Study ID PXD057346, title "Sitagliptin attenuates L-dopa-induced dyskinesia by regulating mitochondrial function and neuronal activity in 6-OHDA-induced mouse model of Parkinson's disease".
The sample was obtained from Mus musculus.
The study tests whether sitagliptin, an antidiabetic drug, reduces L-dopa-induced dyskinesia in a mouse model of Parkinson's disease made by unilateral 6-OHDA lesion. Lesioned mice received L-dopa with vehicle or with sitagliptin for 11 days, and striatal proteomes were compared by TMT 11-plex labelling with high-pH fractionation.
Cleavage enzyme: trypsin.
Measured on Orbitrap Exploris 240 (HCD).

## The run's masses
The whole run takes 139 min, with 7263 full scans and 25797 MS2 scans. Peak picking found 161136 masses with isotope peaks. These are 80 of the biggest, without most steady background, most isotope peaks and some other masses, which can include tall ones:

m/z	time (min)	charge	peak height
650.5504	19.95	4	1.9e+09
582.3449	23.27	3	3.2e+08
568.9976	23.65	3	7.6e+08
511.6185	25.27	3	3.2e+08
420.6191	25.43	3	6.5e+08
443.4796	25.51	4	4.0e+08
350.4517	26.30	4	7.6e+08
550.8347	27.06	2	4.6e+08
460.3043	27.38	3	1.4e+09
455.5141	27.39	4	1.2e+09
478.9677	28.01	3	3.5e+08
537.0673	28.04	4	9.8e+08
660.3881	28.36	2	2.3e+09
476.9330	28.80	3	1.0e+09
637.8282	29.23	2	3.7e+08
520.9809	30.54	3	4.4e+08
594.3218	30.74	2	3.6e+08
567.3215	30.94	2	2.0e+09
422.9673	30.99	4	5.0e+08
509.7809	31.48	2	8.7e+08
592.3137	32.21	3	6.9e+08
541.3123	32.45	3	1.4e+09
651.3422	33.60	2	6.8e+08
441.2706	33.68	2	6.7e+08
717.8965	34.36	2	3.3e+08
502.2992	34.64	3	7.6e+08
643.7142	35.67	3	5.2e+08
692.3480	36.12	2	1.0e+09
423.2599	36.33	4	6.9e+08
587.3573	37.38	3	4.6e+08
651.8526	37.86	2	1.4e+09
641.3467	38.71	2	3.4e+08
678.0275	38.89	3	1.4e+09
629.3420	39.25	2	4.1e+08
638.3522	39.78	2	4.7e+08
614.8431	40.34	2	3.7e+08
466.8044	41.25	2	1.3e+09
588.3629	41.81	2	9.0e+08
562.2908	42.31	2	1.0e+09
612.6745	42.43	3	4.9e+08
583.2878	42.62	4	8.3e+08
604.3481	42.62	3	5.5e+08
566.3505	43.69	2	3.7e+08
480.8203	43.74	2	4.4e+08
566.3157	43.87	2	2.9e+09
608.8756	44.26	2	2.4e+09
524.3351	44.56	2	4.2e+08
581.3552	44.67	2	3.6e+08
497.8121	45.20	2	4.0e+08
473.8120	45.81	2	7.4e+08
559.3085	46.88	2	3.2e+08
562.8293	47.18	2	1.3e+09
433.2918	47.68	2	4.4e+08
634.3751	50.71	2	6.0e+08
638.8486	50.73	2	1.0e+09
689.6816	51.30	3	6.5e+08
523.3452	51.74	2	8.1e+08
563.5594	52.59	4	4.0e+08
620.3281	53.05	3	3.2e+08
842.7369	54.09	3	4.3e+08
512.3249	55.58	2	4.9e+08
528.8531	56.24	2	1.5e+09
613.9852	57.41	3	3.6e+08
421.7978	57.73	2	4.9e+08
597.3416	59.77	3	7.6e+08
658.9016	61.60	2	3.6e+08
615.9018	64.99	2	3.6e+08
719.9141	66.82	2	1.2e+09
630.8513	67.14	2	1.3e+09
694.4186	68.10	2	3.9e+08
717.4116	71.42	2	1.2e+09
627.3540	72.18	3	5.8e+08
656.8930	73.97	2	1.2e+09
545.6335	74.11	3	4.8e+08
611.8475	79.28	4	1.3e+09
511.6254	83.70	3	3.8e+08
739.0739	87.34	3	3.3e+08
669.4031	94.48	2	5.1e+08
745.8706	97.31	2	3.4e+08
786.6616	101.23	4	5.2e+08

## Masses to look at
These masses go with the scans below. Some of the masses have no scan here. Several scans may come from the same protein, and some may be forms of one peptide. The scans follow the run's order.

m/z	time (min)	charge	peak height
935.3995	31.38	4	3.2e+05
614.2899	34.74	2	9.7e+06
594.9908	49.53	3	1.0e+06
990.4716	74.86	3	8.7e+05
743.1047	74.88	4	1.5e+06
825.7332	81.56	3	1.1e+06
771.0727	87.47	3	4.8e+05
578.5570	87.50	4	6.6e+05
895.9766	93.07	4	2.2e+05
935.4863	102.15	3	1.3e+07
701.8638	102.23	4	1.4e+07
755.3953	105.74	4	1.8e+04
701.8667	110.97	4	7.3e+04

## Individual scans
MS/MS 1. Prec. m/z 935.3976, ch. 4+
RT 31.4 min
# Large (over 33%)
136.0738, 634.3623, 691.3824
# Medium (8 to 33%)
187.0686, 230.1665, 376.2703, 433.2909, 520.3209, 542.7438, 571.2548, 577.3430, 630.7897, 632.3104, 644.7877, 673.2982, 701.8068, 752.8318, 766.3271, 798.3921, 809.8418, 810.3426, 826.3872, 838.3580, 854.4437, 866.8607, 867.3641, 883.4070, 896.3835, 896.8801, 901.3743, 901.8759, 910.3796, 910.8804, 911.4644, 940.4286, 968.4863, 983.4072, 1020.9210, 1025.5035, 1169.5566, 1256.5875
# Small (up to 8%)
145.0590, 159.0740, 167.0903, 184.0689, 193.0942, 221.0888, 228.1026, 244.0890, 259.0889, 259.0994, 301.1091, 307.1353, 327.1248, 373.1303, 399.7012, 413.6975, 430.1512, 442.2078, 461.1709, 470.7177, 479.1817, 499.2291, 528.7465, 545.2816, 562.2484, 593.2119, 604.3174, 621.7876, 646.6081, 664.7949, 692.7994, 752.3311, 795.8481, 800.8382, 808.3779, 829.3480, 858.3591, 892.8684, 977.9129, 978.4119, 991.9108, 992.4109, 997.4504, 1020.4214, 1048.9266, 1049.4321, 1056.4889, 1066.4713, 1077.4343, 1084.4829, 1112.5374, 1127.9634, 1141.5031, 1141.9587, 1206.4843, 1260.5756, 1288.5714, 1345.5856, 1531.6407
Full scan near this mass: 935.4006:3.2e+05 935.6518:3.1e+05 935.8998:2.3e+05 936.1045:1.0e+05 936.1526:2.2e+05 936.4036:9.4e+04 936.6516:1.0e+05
Suggested sequence: (tmt)-GGSGGSH(cam)GGGSGFGGESGGSYGGGEEASGSGGGYGGGSGK(tmt) (0.90)
Peak identities: y1 +K(tmt) 376.2703, y2 +G 433.2909, y3 +S 520.3209, y4 +G 577.3430, y5 +G 634.3623, y6 +G 691.3824, y7 +Y 854.4437, y8 +G 911.4644, y9 +G 968.4863, y10 +G 1025.5035, y11 +S 1112.5374, y12 +G 1169.5566, y13 +S 1256.5875, b5 545.2816, b6 +S 632.3104, b7 +H(cam) 826.3872, b7++ 413.6975, b8 +G 883.4070, b8++ 442.2078, b9 +G 940.4286, b9++ 470.7177, b10 +G 997.4504, b10++ 499.2291, b11 +S 1084.4829, b11++ 542.7438, b12 +G 1141.5031, b12++ 571.2548, b13 +F 1288.5714, b13++ 644.7877, b14 +G 1345.5856, b14++ 673.2982, b15++ +G 701.8068, b16 +E 1531.6407, b16++ 766.3271, b17++ +S 809.8418, b18++ +G 838.3580, b19++ +G 866.8607, b20++ +S 910.3796, b21++ +Y 991.9108, b22++ +G 1020.4214, b23++ +G 1048.9266, b24++ +G 1077.4343, b25++ +E 1141.9587, b26++ +E 1206.4843, b7-H2O 808.3779, b11-H2O 1066.4713, b12-H2O++ 562.2484, b15-H2O++ 692.7994, b17-H2O++ 800.8382, b18-H2O++ 829.3480, b20-H2O++ 901.3743, a6 604.3174, a7 798.3921, a11 1056.4889, a13 1260.5756, internal-GS 145.0590, internal-AS 159.0740, internal-GE 187.0686, internal-YG-CO 193.0942, internal-YG 221.0888, internal-GGE 244.0890, internal-EE 259.0889, internal-GSGG 259.0994, internal-GGGE 301.1091, internal-GGEE 373.1303, Y immonium 136.0738, cleaved tag 230.1665, b17++ isotope 810.3426, b19++ isotope 867.3641, b20-H2O++ isotope 901.8759, b20++ isotope 910.8804, b21++ isotope 992.4109, b22++ isotope 1020.9210, b23++ isotope 1049.4321

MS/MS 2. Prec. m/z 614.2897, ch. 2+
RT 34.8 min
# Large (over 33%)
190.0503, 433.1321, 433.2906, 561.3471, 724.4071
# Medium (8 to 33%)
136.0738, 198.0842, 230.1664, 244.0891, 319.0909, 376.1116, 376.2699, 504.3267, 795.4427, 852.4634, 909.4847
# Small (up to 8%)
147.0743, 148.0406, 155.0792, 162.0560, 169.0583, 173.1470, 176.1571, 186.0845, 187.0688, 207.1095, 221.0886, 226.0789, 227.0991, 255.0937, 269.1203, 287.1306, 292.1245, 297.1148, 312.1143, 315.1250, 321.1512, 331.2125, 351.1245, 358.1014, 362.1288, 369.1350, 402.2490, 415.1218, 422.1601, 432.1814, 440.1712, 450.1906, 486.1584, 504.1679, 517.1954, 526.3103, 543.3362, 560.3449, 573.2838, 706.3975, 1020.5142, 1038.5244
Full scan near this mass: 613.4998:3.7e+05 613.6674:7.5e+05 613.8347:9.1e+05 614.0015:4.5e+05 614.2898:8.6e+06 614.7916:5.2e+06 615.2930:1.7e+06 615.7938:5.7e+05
Suggested sequence: (ac)-M(ox)EGGAYGAGK(tmt) (0.99)
Peak identities: y1 +K(tmt) 376.2699, y2 +G 433.2906, y3 +A 504.3267, y4 +G 561.3471, y5 +Y 724.4071, y6 +A 795.4427, y7 +G 852.4634, y8 +G 909.4847, y9 +E 1038.5244, b1 +(ac)-M(ox) 190.0503, b2 +E 319.0909, b3 +G 376.1116, b4 +G 433.1321, b5 +A 504.1679, y4-H2O 543.3362, y9-H2O 1020.5142, b2-CH4SO 255.0937, b3-CH4SO 312.1143, b3-H2O 358.1014, b4-CH4SO 369.1350, b4-H2O 415.1218, b5-CH4SO 440.1712, b5-H2O 486.1584, a1 162.0560, internal-EG-H2O 169.0583, internal-GGA 186.0845, internal-EG 187.0688, internal-YG 221.0886, internal-EGG-H2O 226.0789, internal-EGG 244.0891, internal-GAY 292.1245, internal-EGGA 315.1250, Y immonium 136.0738, cleaved tag 230.1664

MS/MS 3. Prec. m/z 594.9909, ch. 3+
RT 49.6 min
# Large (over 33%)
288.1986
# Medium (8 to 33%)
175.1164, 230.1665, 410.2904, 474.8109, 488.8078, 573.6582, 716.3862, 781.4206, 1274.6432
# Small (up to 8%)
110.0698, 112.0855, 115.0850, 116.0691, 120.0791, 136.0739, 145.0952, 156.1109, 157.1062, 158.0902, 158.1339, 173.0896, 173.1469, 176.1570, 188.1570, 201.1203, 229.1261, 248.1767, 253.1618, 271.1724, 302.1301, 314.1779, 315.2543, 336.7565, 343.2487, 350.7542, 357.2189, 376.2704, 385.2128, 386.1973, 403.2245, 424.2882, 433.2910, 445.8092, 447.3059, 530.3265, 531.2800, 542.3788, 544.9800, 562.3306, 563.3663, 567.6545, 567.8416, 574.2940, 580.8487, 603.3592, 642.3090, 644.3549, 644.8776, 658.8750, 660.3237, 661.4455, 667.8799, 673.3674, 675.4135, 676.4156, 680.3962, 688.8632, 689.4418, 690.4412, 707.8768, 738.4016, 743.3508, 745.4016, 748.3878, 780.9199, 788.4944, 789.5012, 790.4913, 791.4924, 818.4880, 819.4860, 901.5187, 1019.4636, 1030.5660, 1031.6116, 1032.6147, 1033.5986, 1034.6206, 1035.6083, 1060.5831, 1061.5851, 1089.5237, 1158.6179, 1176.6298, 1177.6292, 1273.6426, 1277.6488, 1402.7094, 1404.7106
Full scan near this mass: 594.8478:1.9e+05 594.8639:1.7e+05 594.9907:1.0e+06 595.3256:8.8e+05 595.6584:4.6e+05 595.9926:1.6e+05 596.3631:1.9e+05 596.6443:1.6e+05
Suggested sequence: (tmt)-IK(tmt)FEM(ox)EQN(deam)LR (0.99)
Peak identities: y1 +R 175.1164, y2 +L 288.1986, y3 +N(deam) 403.2245, y4 +Q 531.2800, y5 +E 660.3237, b1 +(tmt)-I 343.2487, b2++ +K(tmt) 350.7542, b3++ +F 424.2882, b4++ +E 488.8078, b5++ +M(ox) 562.3306, b8++ +EQN(deam) 748.3878, y1-H2O 157.1062, y1-NH3 158.0902, y2-NH3 271.1724, y3-H2O 385.2128, y3-NH3 386.1973, y5-H2O 642.3090, y8-CH4SO 1019.4636, a1 315.2543, p-CH4SO+++ 573.6582, R-NH3 immonium 112.0855, F immonium 120.0791, cleaved tag 230.1665

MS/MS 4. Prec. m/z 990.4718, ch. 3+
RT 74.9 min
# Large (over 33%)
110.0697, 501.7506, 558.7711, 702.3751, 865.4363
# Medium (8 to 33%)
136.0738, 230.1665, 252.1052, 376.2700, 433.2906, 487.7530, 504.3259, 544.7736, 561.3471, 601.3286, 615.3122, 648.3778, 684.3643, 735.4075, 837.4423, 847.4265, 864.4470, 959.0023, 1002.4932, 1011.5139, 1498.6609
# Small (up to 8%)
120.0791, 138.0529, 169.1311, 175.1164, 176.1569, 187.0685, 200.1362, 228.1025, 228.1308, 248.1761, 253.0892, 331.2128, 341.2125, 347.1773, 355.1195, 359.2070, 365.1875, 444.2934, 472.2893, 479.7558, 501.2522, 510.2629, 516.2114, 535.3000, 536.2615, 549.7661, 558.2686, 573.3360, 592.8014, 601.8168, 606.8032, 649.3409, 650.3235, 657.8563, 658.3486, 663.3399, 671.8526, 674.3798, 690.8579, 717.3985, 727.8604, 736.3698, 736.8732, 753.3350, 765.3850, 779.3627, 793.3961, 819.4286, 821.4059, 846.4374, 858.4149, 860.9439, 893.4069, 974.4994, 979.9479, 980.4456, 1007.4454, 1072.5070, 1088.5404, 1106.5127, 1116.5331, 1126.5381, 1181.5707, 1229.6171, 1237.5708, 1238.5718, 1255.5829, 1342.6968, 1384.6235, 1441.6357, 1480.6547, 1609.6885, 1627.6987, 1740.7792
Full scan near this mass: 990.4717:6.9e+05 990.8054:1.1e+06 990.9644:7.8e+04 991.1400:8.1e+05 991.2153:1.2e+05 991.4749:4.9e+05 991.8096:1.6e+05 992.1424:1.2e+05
Suggested sequence: (tmt)-EIETYHNLLEGGQ(deam)EDFESSGAGK(tmt) (0.99)
Peak identities: y1 +K(tmt) 376.2700, y2 +G 433.2906, y3 +A 504.3259, y4 +G 561.3471, y5 +S 648.3778, y6 +S 735.4075, y7 +E 864.4470, y8 +F 1011.5139, y9 +D 1126.5381, y10 +E 1255.5829, y11 +Q(deam) 1384.6235, y12 +G 1441.6357, y13 +G 1498.6609, y14 +E 1627.6987, y15 +L 1740.7792, b1 +(tmt)-E 359.2070, b2 +I 472.2893, b3 +E 601.3286, b4 +T 702.3751, b5 +Y 865.4363, b6 +H 1002.4932, b6++ 501.7506, b7 +N 1116.5331, b7++ 558.7711, b8 +L 1229.6171, b8++ 615.3122, b9 +L 1342.6968, b9++ 671.8526, b10++ +E 736.3698, b12++ +GG 793.3961, b15++ +Q(deam)ED 979.9479, y6-H2O 717.3985, y7-H2O 846.4374, y10-H2O 1237.5708, y13-H2O 1480.6547, y14-H2O 1609.6885, b4-H2O 684.3643, b5-H2O 847.4265, b7-H2O++ 549.7661, b8-NH3++ 606.8032, b9-NH3++ 663.3399, b10-NH3++ 727.8604, a1 331.2128, a2 444.2934, a3 573.3360, a4 674.3798, a5 837.4423, a6 974.4994, a7 1088.5404, internal-EG 187.0685, internal-NL-CO 200.1362, internal-NL 228.1308, internal-HN 252.1052, internal-NLL 341.2125, internal-HNL 365.1875, internal-TYHN 516.2114, H immonium 110.0697, F immonium 120.0791, Y immonium 136.0738, cleaved tag 230.1665, b10++ isotope 736.8732, b15++ isotope 980.4456, y10-H2O isotope 1238.5718

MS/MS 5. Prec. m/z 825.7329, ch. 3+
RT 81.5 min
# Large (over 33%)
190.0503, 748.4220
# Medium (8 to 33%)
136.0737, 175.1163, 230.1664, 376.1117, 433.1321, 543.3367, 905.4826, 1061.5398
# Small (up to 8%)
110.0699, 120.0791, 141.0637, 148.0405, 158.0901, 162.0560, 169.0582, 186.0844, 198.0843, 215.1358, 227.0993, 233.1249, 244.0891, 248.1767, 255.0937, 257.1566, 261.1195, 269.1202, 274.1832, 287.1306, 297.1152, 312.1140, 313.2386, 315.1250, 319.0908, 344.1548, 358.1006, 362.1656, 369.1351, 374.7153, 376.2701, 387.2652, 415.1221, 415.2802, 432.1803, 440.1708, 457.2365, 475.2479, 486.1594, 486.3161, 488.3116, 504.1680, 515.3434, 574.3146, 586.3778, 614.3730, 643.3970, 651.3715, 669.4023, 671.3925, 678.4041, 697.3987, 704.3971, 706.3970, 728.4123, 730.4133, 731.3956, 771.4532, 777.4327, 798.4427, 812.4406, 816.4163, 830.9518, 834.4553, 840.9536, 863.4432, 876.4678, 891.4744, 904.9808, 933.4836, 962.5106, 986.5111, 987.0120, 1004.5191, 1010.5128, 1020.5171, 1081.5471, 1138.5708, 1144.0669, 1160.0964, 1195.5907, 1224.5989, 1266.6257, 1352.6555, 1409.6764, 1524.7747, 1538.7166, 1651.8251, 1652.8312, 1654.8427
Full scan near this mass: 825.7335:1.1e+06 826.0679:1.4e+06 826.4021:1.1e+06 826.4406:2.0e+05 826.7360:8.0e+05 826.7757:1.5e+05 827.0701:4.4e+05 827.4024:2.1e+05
Against scan 2, the neutral mass is about 1247.61 Da heavier. The peaks in common include scan 2's b1, b2, b3, b4 and b5.
Suggested sequence: (ac)-M(ox)EGGAYGAGK(tmt)AGGAFDPYTLVR (0.99)
Peak identities: y1 +R 175.1163, y2 +V 274.1832, y3 +L 387.2652, y4 +T 488.3116, y5 +Y 651.3715, y6 +P 748.4220, y6++ 374.7153, y7 +D 863.4432, y8 +F 1010.5128, y9 +A 1081.5471, y10 +G 1138.5708, y11 +G 1195.5907, y12 +A 1266.6257, y13++ +K(tmt) 812.4406, y14++ +G 840.9536, y15++ +A 876.4678, y16++ +G 904.9808, y17++ +Y 986.5111, b1 +(ac)-M(ox) 190.0503, b2 +E 319.0908, b3 +G 376.1117, b4 +G 433.1321, b5 +A 504.1680, y1-NH3 158.0901, y2-NH3 257.1566, y6-H2O 730.4133, y6-NH3 731.3956, b2-CH4SO 255.0937, b3-CH4SO 312.1140, b3-H2O 358.1006, b4-CH4SO 369.1351, b4-H2O 415.1221, b5-CH4SO 440.1708, b5-H2O 486.1594, a1 162.0560, internal-GGA 186.0844, internal-TL 215.1358, internal-PY-CO 233.1249, internal-EGG 244.0891, internal-PY 261.1195, internal-EGGA 315.1250, internal-PYT-H2O 344.1548, internal-PYT 362.1656, internal-GK(tmt) 415.2802, internal-PYTL 475.2479, internal-AGK(tmt) 486.3161, internal-GAGK(tmt) 543.3367, internal-PYTLV 574.3146, F immonium 120.0791, Y immonium 136.0737, cleaved tag 230.1664, y16++ isotope 905.4826, y17++ isotope 987.0120

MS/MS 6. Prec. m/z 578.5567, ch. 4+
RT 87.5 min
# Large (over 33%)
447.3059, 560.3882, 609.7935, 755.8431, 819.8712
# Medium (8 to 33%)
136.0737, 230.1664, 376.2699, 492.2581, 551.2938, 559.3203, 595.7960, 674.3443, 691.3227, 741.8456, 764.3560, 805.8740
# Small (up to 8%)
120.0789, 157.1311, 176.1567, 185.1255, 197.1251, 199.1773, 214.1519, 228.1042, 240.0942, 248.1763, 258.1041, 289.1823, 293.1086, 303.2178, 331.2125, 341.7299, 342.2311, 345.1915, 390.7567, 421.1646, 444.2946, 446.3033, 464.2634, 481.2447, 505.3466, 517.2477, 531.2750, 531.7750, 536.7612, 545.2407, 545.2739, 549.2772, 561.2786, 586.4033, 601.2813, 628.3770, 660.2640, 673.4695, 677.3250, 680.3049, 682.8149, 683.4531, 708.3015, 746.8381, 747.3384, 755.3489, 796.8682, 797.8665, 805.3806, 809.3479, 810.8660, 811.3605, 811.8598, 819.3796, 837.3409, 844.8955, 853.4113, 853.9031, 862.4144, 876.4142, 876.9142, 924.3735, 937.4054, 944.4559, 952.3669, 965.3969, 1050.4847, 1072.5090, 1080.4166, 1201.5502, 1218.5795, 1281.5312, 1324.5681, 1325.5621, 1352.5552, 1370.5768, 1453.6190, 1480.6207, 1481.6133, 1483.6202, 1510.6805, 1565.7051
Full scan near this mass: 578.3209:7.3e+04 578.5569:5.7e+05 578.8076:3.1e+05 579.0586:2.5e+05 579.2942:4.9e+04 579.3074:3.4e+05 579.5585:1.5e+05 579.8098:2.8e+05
Suggested sequence: (tmt)-TLN(deam)DMRQEYEQLIAK(tmt) (0.99)
Peak identities: y1 +K(tmt) 376.2699, y2 +A 447.3059, y3 +I 560.3882, y4 +L 673.4695, b1 +(tmt)-T 331.2125, b2 +L 444.2946, b3 +N(deam) 559.3203, b4 +D 674.3443, b5 +M 805.3806, b6++ +R 481.2447, b7++ +Q 545.2739, b8 +E 1218.5795, b8++ 609.7935, b9++ +Y 691.3227, b10 +E 1510.6805, b10++ 755.8431, b11++ +Q 819.8712, b12++ +L 876.4142, b6-NH3 944.4559, b7-NH3 1072.5090, b7-NH3++ 536.7612, b8-NH3 1201.5502, b8-NH3++ 601.2813, b9-NH3++ 682.8149, b10-H2O++ 746.8381, b11-H2O++ 810.8660, b11-NH3++ 811.3605, a1 303.2178, internal-IA-CO 157.1311, internal-IA 185.1255, internal-QE-H2O 240.0942, internal-QE 258.1041, internal-EY 293.1086, internal-QEY 421.1646, internal-MRQE 545.2407, Y immonium 136.0737, cleaved tag 230.1664, b10-H2O++ isotope 747.3384, b11-NH3++ isotope 811.8598

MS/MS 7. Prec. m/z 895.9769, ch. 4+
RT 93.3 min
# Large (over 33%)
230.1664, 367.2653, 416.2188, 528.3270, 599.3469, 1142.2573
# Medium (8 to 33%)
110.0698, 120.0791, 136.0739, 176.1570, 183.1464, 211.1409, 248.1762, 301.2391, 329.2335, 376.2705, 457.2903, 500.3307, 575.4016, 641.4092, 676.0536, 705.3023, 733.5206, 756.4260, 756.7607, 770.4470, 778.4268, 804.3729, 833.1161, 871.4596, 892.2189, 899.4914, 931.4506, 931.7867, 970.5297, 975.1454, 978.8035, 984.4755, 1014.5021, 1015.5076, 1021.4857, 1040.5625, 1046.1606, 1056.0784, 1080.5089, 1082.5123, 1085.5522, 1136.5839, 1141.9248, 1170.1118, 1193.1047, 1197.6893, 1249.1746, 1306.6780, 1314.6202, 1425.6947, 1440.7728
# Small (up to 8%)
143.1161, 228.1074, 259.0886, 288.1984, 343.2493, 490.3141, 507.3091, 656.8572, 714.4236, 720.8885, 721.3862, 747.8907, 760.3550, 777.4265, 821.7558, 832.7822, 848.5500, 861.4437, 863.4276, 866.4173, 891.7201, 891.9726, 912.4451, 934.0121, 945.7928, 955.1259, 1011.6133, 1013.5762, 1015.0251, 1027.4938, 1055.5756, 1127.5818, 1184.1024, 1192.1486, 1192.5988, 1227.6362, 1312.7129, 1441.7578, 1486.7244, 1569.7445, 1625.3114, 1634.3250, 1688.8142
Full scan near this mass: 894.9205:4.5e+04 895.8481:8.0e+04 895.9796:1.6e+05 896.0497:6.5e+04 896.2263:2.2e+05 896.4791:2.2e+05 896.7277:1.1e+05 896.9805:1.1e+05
Suggested sequence: (tmt)-VQALEEAN(deam)NDLENK(tmt)IQDWYDK(tmt)K(tmt) (0.80) / (tmt)-VQALEEANN(deam)DLENK(tmt)IQDWYDK(tmt)K(tmt) (0.15) / (tmt)-VQALEEANNDLEN(deam)K(tmt)IQDWYDK(tmt)K(tmt) (0.05)
Peak identities (best match): y1 +K(tmt) 376.2705, y2 +K(tmt) 733.5206, y2++ 367.2653, y3 +D 848.5500, y4 +Y 1011.6133, y5 +W 1197.6893, y5++ 599.3469, y6 +D 1312.7129, y6++ 656.8572, y7 +Q 1440.7728, y7++ 720.8885, y8++ +I 777.4265, y12+++ 756.4260, y14+++ +ND 832.7822, b1 +(tmt)-V 329.2335, b2 +Q 457.2903, b3 +A 528.3270, b4 +L 641.4092, b5 +E 770.4470, b6 +E 899.4914, b7 +A 970.5297, b8 +N(deam) 1085.5522, b10 +ND 1314.6202, b17++ 1192.5988, a1 301.2391, a3 500.3307, p-NH3++++ 891.7201, internal-LENK(tmt) 714.4236, Y immonium 136.0739, cleaved tag 230.1664, y7++ isotope 721.3862, y12+++ isotope 756.7607, p-NH3++++ isotope 891.9726, p-NH3++++ 2nd isotope 892.2189, b17++ isotope 1193.1047

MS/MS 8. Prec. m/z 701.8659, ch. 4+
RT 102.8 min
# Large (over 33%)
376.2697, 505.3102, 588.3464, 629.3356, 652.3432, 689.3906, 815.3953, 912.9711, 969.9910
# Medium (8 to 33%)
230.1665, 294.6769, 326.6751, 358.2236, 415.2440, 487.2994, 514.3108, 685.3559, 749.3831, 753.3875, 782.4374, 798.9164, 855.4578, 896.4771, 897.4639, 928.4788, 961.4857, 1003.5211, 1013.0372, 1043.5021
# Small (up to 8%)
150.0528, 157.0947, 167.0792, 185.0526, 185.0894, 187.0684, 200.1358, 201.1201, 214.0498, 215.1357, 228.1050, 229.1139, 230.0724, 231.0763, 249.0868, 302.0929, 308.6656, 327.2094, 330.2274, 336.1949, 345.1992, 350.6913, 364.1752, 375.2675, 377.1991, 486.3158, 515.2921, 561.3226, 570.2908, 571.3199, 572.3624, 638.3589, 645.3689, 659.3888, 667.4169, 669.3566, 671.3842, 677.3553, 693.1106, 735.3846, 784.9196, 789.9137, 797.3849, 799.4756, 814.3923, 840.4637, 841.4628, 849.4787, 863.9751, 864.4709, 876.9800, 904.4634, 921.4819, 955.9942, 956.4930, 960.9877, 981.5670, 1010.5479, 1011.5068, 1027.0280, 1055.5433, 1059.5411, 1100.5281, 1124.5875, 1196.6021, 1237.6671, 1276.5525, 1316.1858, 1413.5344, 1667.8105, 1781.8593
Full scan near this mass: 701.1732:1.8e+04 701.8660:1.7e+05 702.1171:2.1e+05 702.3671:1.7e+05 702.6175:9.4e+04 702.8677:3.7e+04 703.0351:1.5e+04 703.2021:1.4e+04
Suggested sequence: (tmt)-QGVDADIN(deam)GLRQVLDNLTM(ox)EK(tmt) (0.99)
Peak identities: y1 +K(tmt) 376.2697, y2 +E 505.3102, y3 +M(ox) 652.3432, y3++ 326.6751, y4 +T 753.3875, y4++ 377.1991, b1 +(tmt)-Q 358.2236, b2 +G 415.2440, b3 +V 514.3108, b4 +D 629.3356, b6 +AD 815.3953, b7 +I 928.4788, b8 +N(deam) 1043.5021, b9 +G 1100.5281, b11++ +LR 685.3559, b12++ +Q 749.3831, b13++ +V 798.9164, b14++ +L 855.4578, b15++ +D 912.9711, b16++ +N 969.9910, y2-H2O 487.2994, y3-CH4SO 588.3464, y3-CH4SO++ 294.6769, y4-CH4SO 689.3906, y4-H2O 735.3846, y4-CH4SO++ 345.1992, b6-H2O 797.3849, b13-H2O++ 789.9137, b15-NH3++ 904.4634, b16-H2O++ 960.9877, b16-NH3++ 961.4857, a1 330.2274, a3 486.3158, internal-GV 157.0947, internal-DA 187.0684, internal-DI-CO 201.1201, internal-LT 215.1357, internal-DI 229.1139, internal-DN 230.0724, internal-TM(ox)-H2O 231.0763, internal-TM(ox) 249.0868, internal-DAD 302.0929, internal-GLR 327.2094, cleaved tag 230.1665

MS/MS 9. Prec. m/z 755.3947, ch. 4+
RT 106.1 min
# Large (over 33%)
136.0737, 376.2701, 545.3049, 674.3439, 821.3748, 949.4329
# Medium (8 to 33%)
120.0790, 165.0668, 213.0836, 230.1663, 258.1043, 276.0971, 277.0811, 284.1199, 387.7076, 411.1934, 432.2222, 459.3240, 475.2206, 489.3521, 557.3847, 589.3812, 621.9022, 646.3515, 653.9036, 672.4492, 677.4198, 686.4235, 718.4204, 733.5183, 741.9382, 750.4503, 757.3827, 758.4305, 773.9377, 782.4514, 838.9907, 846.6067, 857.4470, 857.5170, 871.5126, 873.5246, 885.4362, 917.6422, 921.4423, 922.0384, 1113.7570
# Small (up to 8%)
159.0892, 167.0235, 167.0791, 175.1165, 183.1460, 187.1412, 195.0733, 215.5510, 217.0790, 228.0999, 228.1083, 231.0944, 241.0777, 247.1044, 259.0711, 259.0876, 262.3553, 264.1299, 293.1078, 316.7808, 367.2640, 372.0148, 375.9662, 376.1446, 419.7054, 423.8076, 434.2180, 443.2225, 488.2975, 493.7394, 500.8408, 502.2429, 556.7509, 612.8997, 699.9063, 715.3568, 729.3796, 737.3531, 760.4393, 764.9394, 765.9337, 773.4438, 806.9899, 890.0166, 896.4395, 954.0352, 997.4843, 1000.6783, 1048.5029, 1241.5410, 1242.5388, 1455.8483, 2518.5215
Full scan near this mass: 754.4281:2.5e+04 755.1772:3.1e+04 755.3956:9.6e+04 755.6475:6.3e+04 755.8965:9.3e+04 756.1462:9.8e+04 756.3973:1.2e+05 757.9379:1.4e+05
Suggested sequence: (tmt)-SDLEM(ox)QYETLQEELM(ox)ALK(tmt)K(tmt) (0.99)
Peak identities: y1 +K(tmt) 376.2701, y2 +K(tmt) 733.5183, y2++ 367.2640, y3 +L 846.6067, y3++ 423.8076, y4 +A 917.6422, y4++ 459.3240, y6++ +LM(ox) 589.3812, y7++ +E 653.9036, y8++ +E 718.4204, y9++ +Q 782.4514, y10++ +L 838.9907, y12++ +ET 954.0352, b2 +(tmt)-SD 432.2222, b3 +L 545.3049, b4 +E 674.3439, b5 +M(ox) 821.3748, b6 +Q 949.4329, b8 +YE 1241.5410, y5-CH4SO 1000.6783, y6-CH4SO 1113.7570, y6-CH4SO++ 557.3847, y7-CH4SO++ 621.9022, y8-CH4SO++ 686.4235, y9-CH4SO++ 750.4503, y9-H2O++ 773.4438, y9-NH3++ 773.9377, y10-CH4SO++ 806.9899, y12-CH4SO++ 922.0384, b5-CH4SO 757.3827, b6-CH4SO 885.4362, b7-CH4SO 1048.5029, a4 646.3515, a6 921.4423, Y immonium 136.0737, cleaved tag 230.1663, b8 isotope 1242.5388

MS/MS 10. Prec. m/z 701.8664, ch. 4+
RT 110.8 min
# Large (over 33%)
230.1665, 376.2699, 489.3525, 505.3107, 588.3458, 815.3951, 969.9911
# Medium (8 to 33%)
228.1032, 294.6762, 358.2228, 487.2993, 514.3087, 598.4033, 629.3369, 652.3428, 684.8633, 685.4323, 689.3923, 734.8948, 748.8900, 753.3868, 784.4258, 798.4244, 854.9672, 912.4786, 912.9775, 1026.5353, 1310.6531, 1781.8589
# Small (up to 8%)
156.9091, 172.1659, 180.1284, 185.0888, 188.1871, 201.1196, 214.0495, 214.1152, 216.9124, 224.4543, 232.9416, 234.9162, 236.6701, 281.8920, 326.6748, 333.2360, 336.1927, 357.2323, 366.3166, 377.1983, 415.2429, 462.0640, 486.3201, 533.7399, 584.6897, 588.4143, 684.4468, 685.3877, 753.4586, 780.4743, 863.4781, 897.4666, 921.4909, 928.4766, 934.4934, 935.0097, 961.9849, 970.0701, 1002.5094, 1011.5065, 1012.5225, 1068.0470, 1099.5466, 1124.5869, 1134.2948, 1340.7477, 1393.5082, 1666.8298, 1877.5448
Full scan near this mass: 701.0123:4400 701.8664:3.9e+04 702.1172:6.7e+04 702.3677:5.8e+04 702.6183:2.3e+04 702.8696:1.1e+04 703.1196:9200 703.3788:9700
The same precursor as scan 8, but 8 min later. A modification may sit on another residue here, which would move the fragments between the two sites. Shared peaks include that scan's b7, b16++, y1, y2, y3, y3++, y4 and y4++.
Suggested sequence: (tmt)-QGVDADINGLRQVLDN(deam)LTM(ox)EK(tmt) (0.90)
Peak identities: y1 +K(tmt) 376.2699, y2 +E 505.3107, y3 +M(ox) 652.3428, y3++ 326.6748, y4 +T 753.3868, y4++ 377.1983, b1 +(tmt)-Q 358.2228, b2 +G 415.2429, b3 +V 514.3087, b4 +D 629.3369, b6 +AD 815.3951, b7 +I 928.4766, b9 +NG 1099.5466, b11++ +LR 684.8633, b12++ +Q 748.8900, b13++ +V 798.4244, b14++ +L 854.9672, b15++ +D 912.4786, b16++ +N(deam) 969.9911, b17++ +L 1026.5353, y2-H2O 487.2993, y3-CH4SO 588.3458, y3-CH4SO++ 294.6762, y4-CH4SO 689.3923, b18-H2O++ 1068.0470, a3 486.3201, cleaved tag 230.1665, b15++ isotope 912.9775

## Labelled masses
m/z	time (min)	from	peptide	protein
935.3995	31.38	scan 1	(tmt)-GGSGGSH(cam)GGGSGFGGESGGSYGGGEEASGSGGGYGGGSGK(tmt)	KRT9 of Homo sapiens (or a close relative), a contaminant
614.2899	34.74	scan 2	(ac)-M(ox)EGGAYGAGK(tmt)	Syngr1
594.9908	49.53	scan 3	(tmt)-IK(tmt)FEM(ox)EQN(deam)LR	KRT9 of Homo sapiens (or a close relative), a contaminant
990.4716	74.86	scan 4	(tmt)-EIETYHNLLEGGQ(deam)EDFESSGAGK(tmt)	KRT9 of Homo sapiens (or a close relative), a contaminant
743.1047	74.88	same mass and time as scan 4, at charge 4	(tmt)-EIETYHNLLEGGQ(deam)EDFESSGAGK(tmt)	KRT9 of Homo sapiens (or a close relative), a contaminant
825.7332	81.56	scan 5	(ac)-M(ox)EGGAYGAGK(tmt)AGGAFDPYTLVR	Syngr1
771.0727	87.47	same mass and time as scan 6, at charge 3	(tmt)-TLN(deam)DMRQEYEQLIAK(tmt)	KRT9 of Homo sapiens (or a close relative), a contaminant
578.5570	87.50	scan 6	(tmt)-TLN(deam)DMRQEYEQLIAK(tmt)	KRT9 of Homo sapiens (or a close relative), a contaminant
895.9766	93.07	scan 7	(tmt)-VQALEEAN(deam)NDLENK(tmt)IQDWYDK(tmt)K(tmt) (site uncertain)	KRT9 of Homo sapiens (or a close relative), a contaminant
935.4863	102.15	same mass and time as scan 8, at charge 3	(tmt)-QGVDADIN(deam)GLRQVLDNLTM(ox)EK(tmt)	KRT9 of Homo sapiens (or a close relative), a contaminant
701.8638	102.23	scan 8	(tmt)-QGVDADIN(deam)GLRQVLDNLTM(ox)EK(tmt)	KRT9 of Homo sapiens (or a close relative), a contaminant
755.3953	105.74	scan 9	(tmt)-SDLEM(ox)QYETLQEELM(ox)ALK(tmt)K(tmt)	KRT9 of Homo sapiens (or a close relative), a contaminant
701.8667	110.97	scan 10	(tmt)-QGVDADINGLRQVLDN(deam)LTM(ox)EK(tmt)	KRT9 of Homo sapiens (or a close relative), a contaminant

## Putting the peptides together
- Scans 1, 3, 4, 6, 7, 8, 9 and 10: 7 peptides of Keratin, type I cytoskeletal 9 (KRT9, P35527, Homo sapiens), a common contaminant. These scans cover residues 171-192, 241-290, 322-336, 450-472 and 580-619 of its 623 residues.
- Scans 2 and 5: 2 peptides of Synaptogyrin-1 (Syngr1, O55100). These scans cover residues 1-22 of its 234 residues.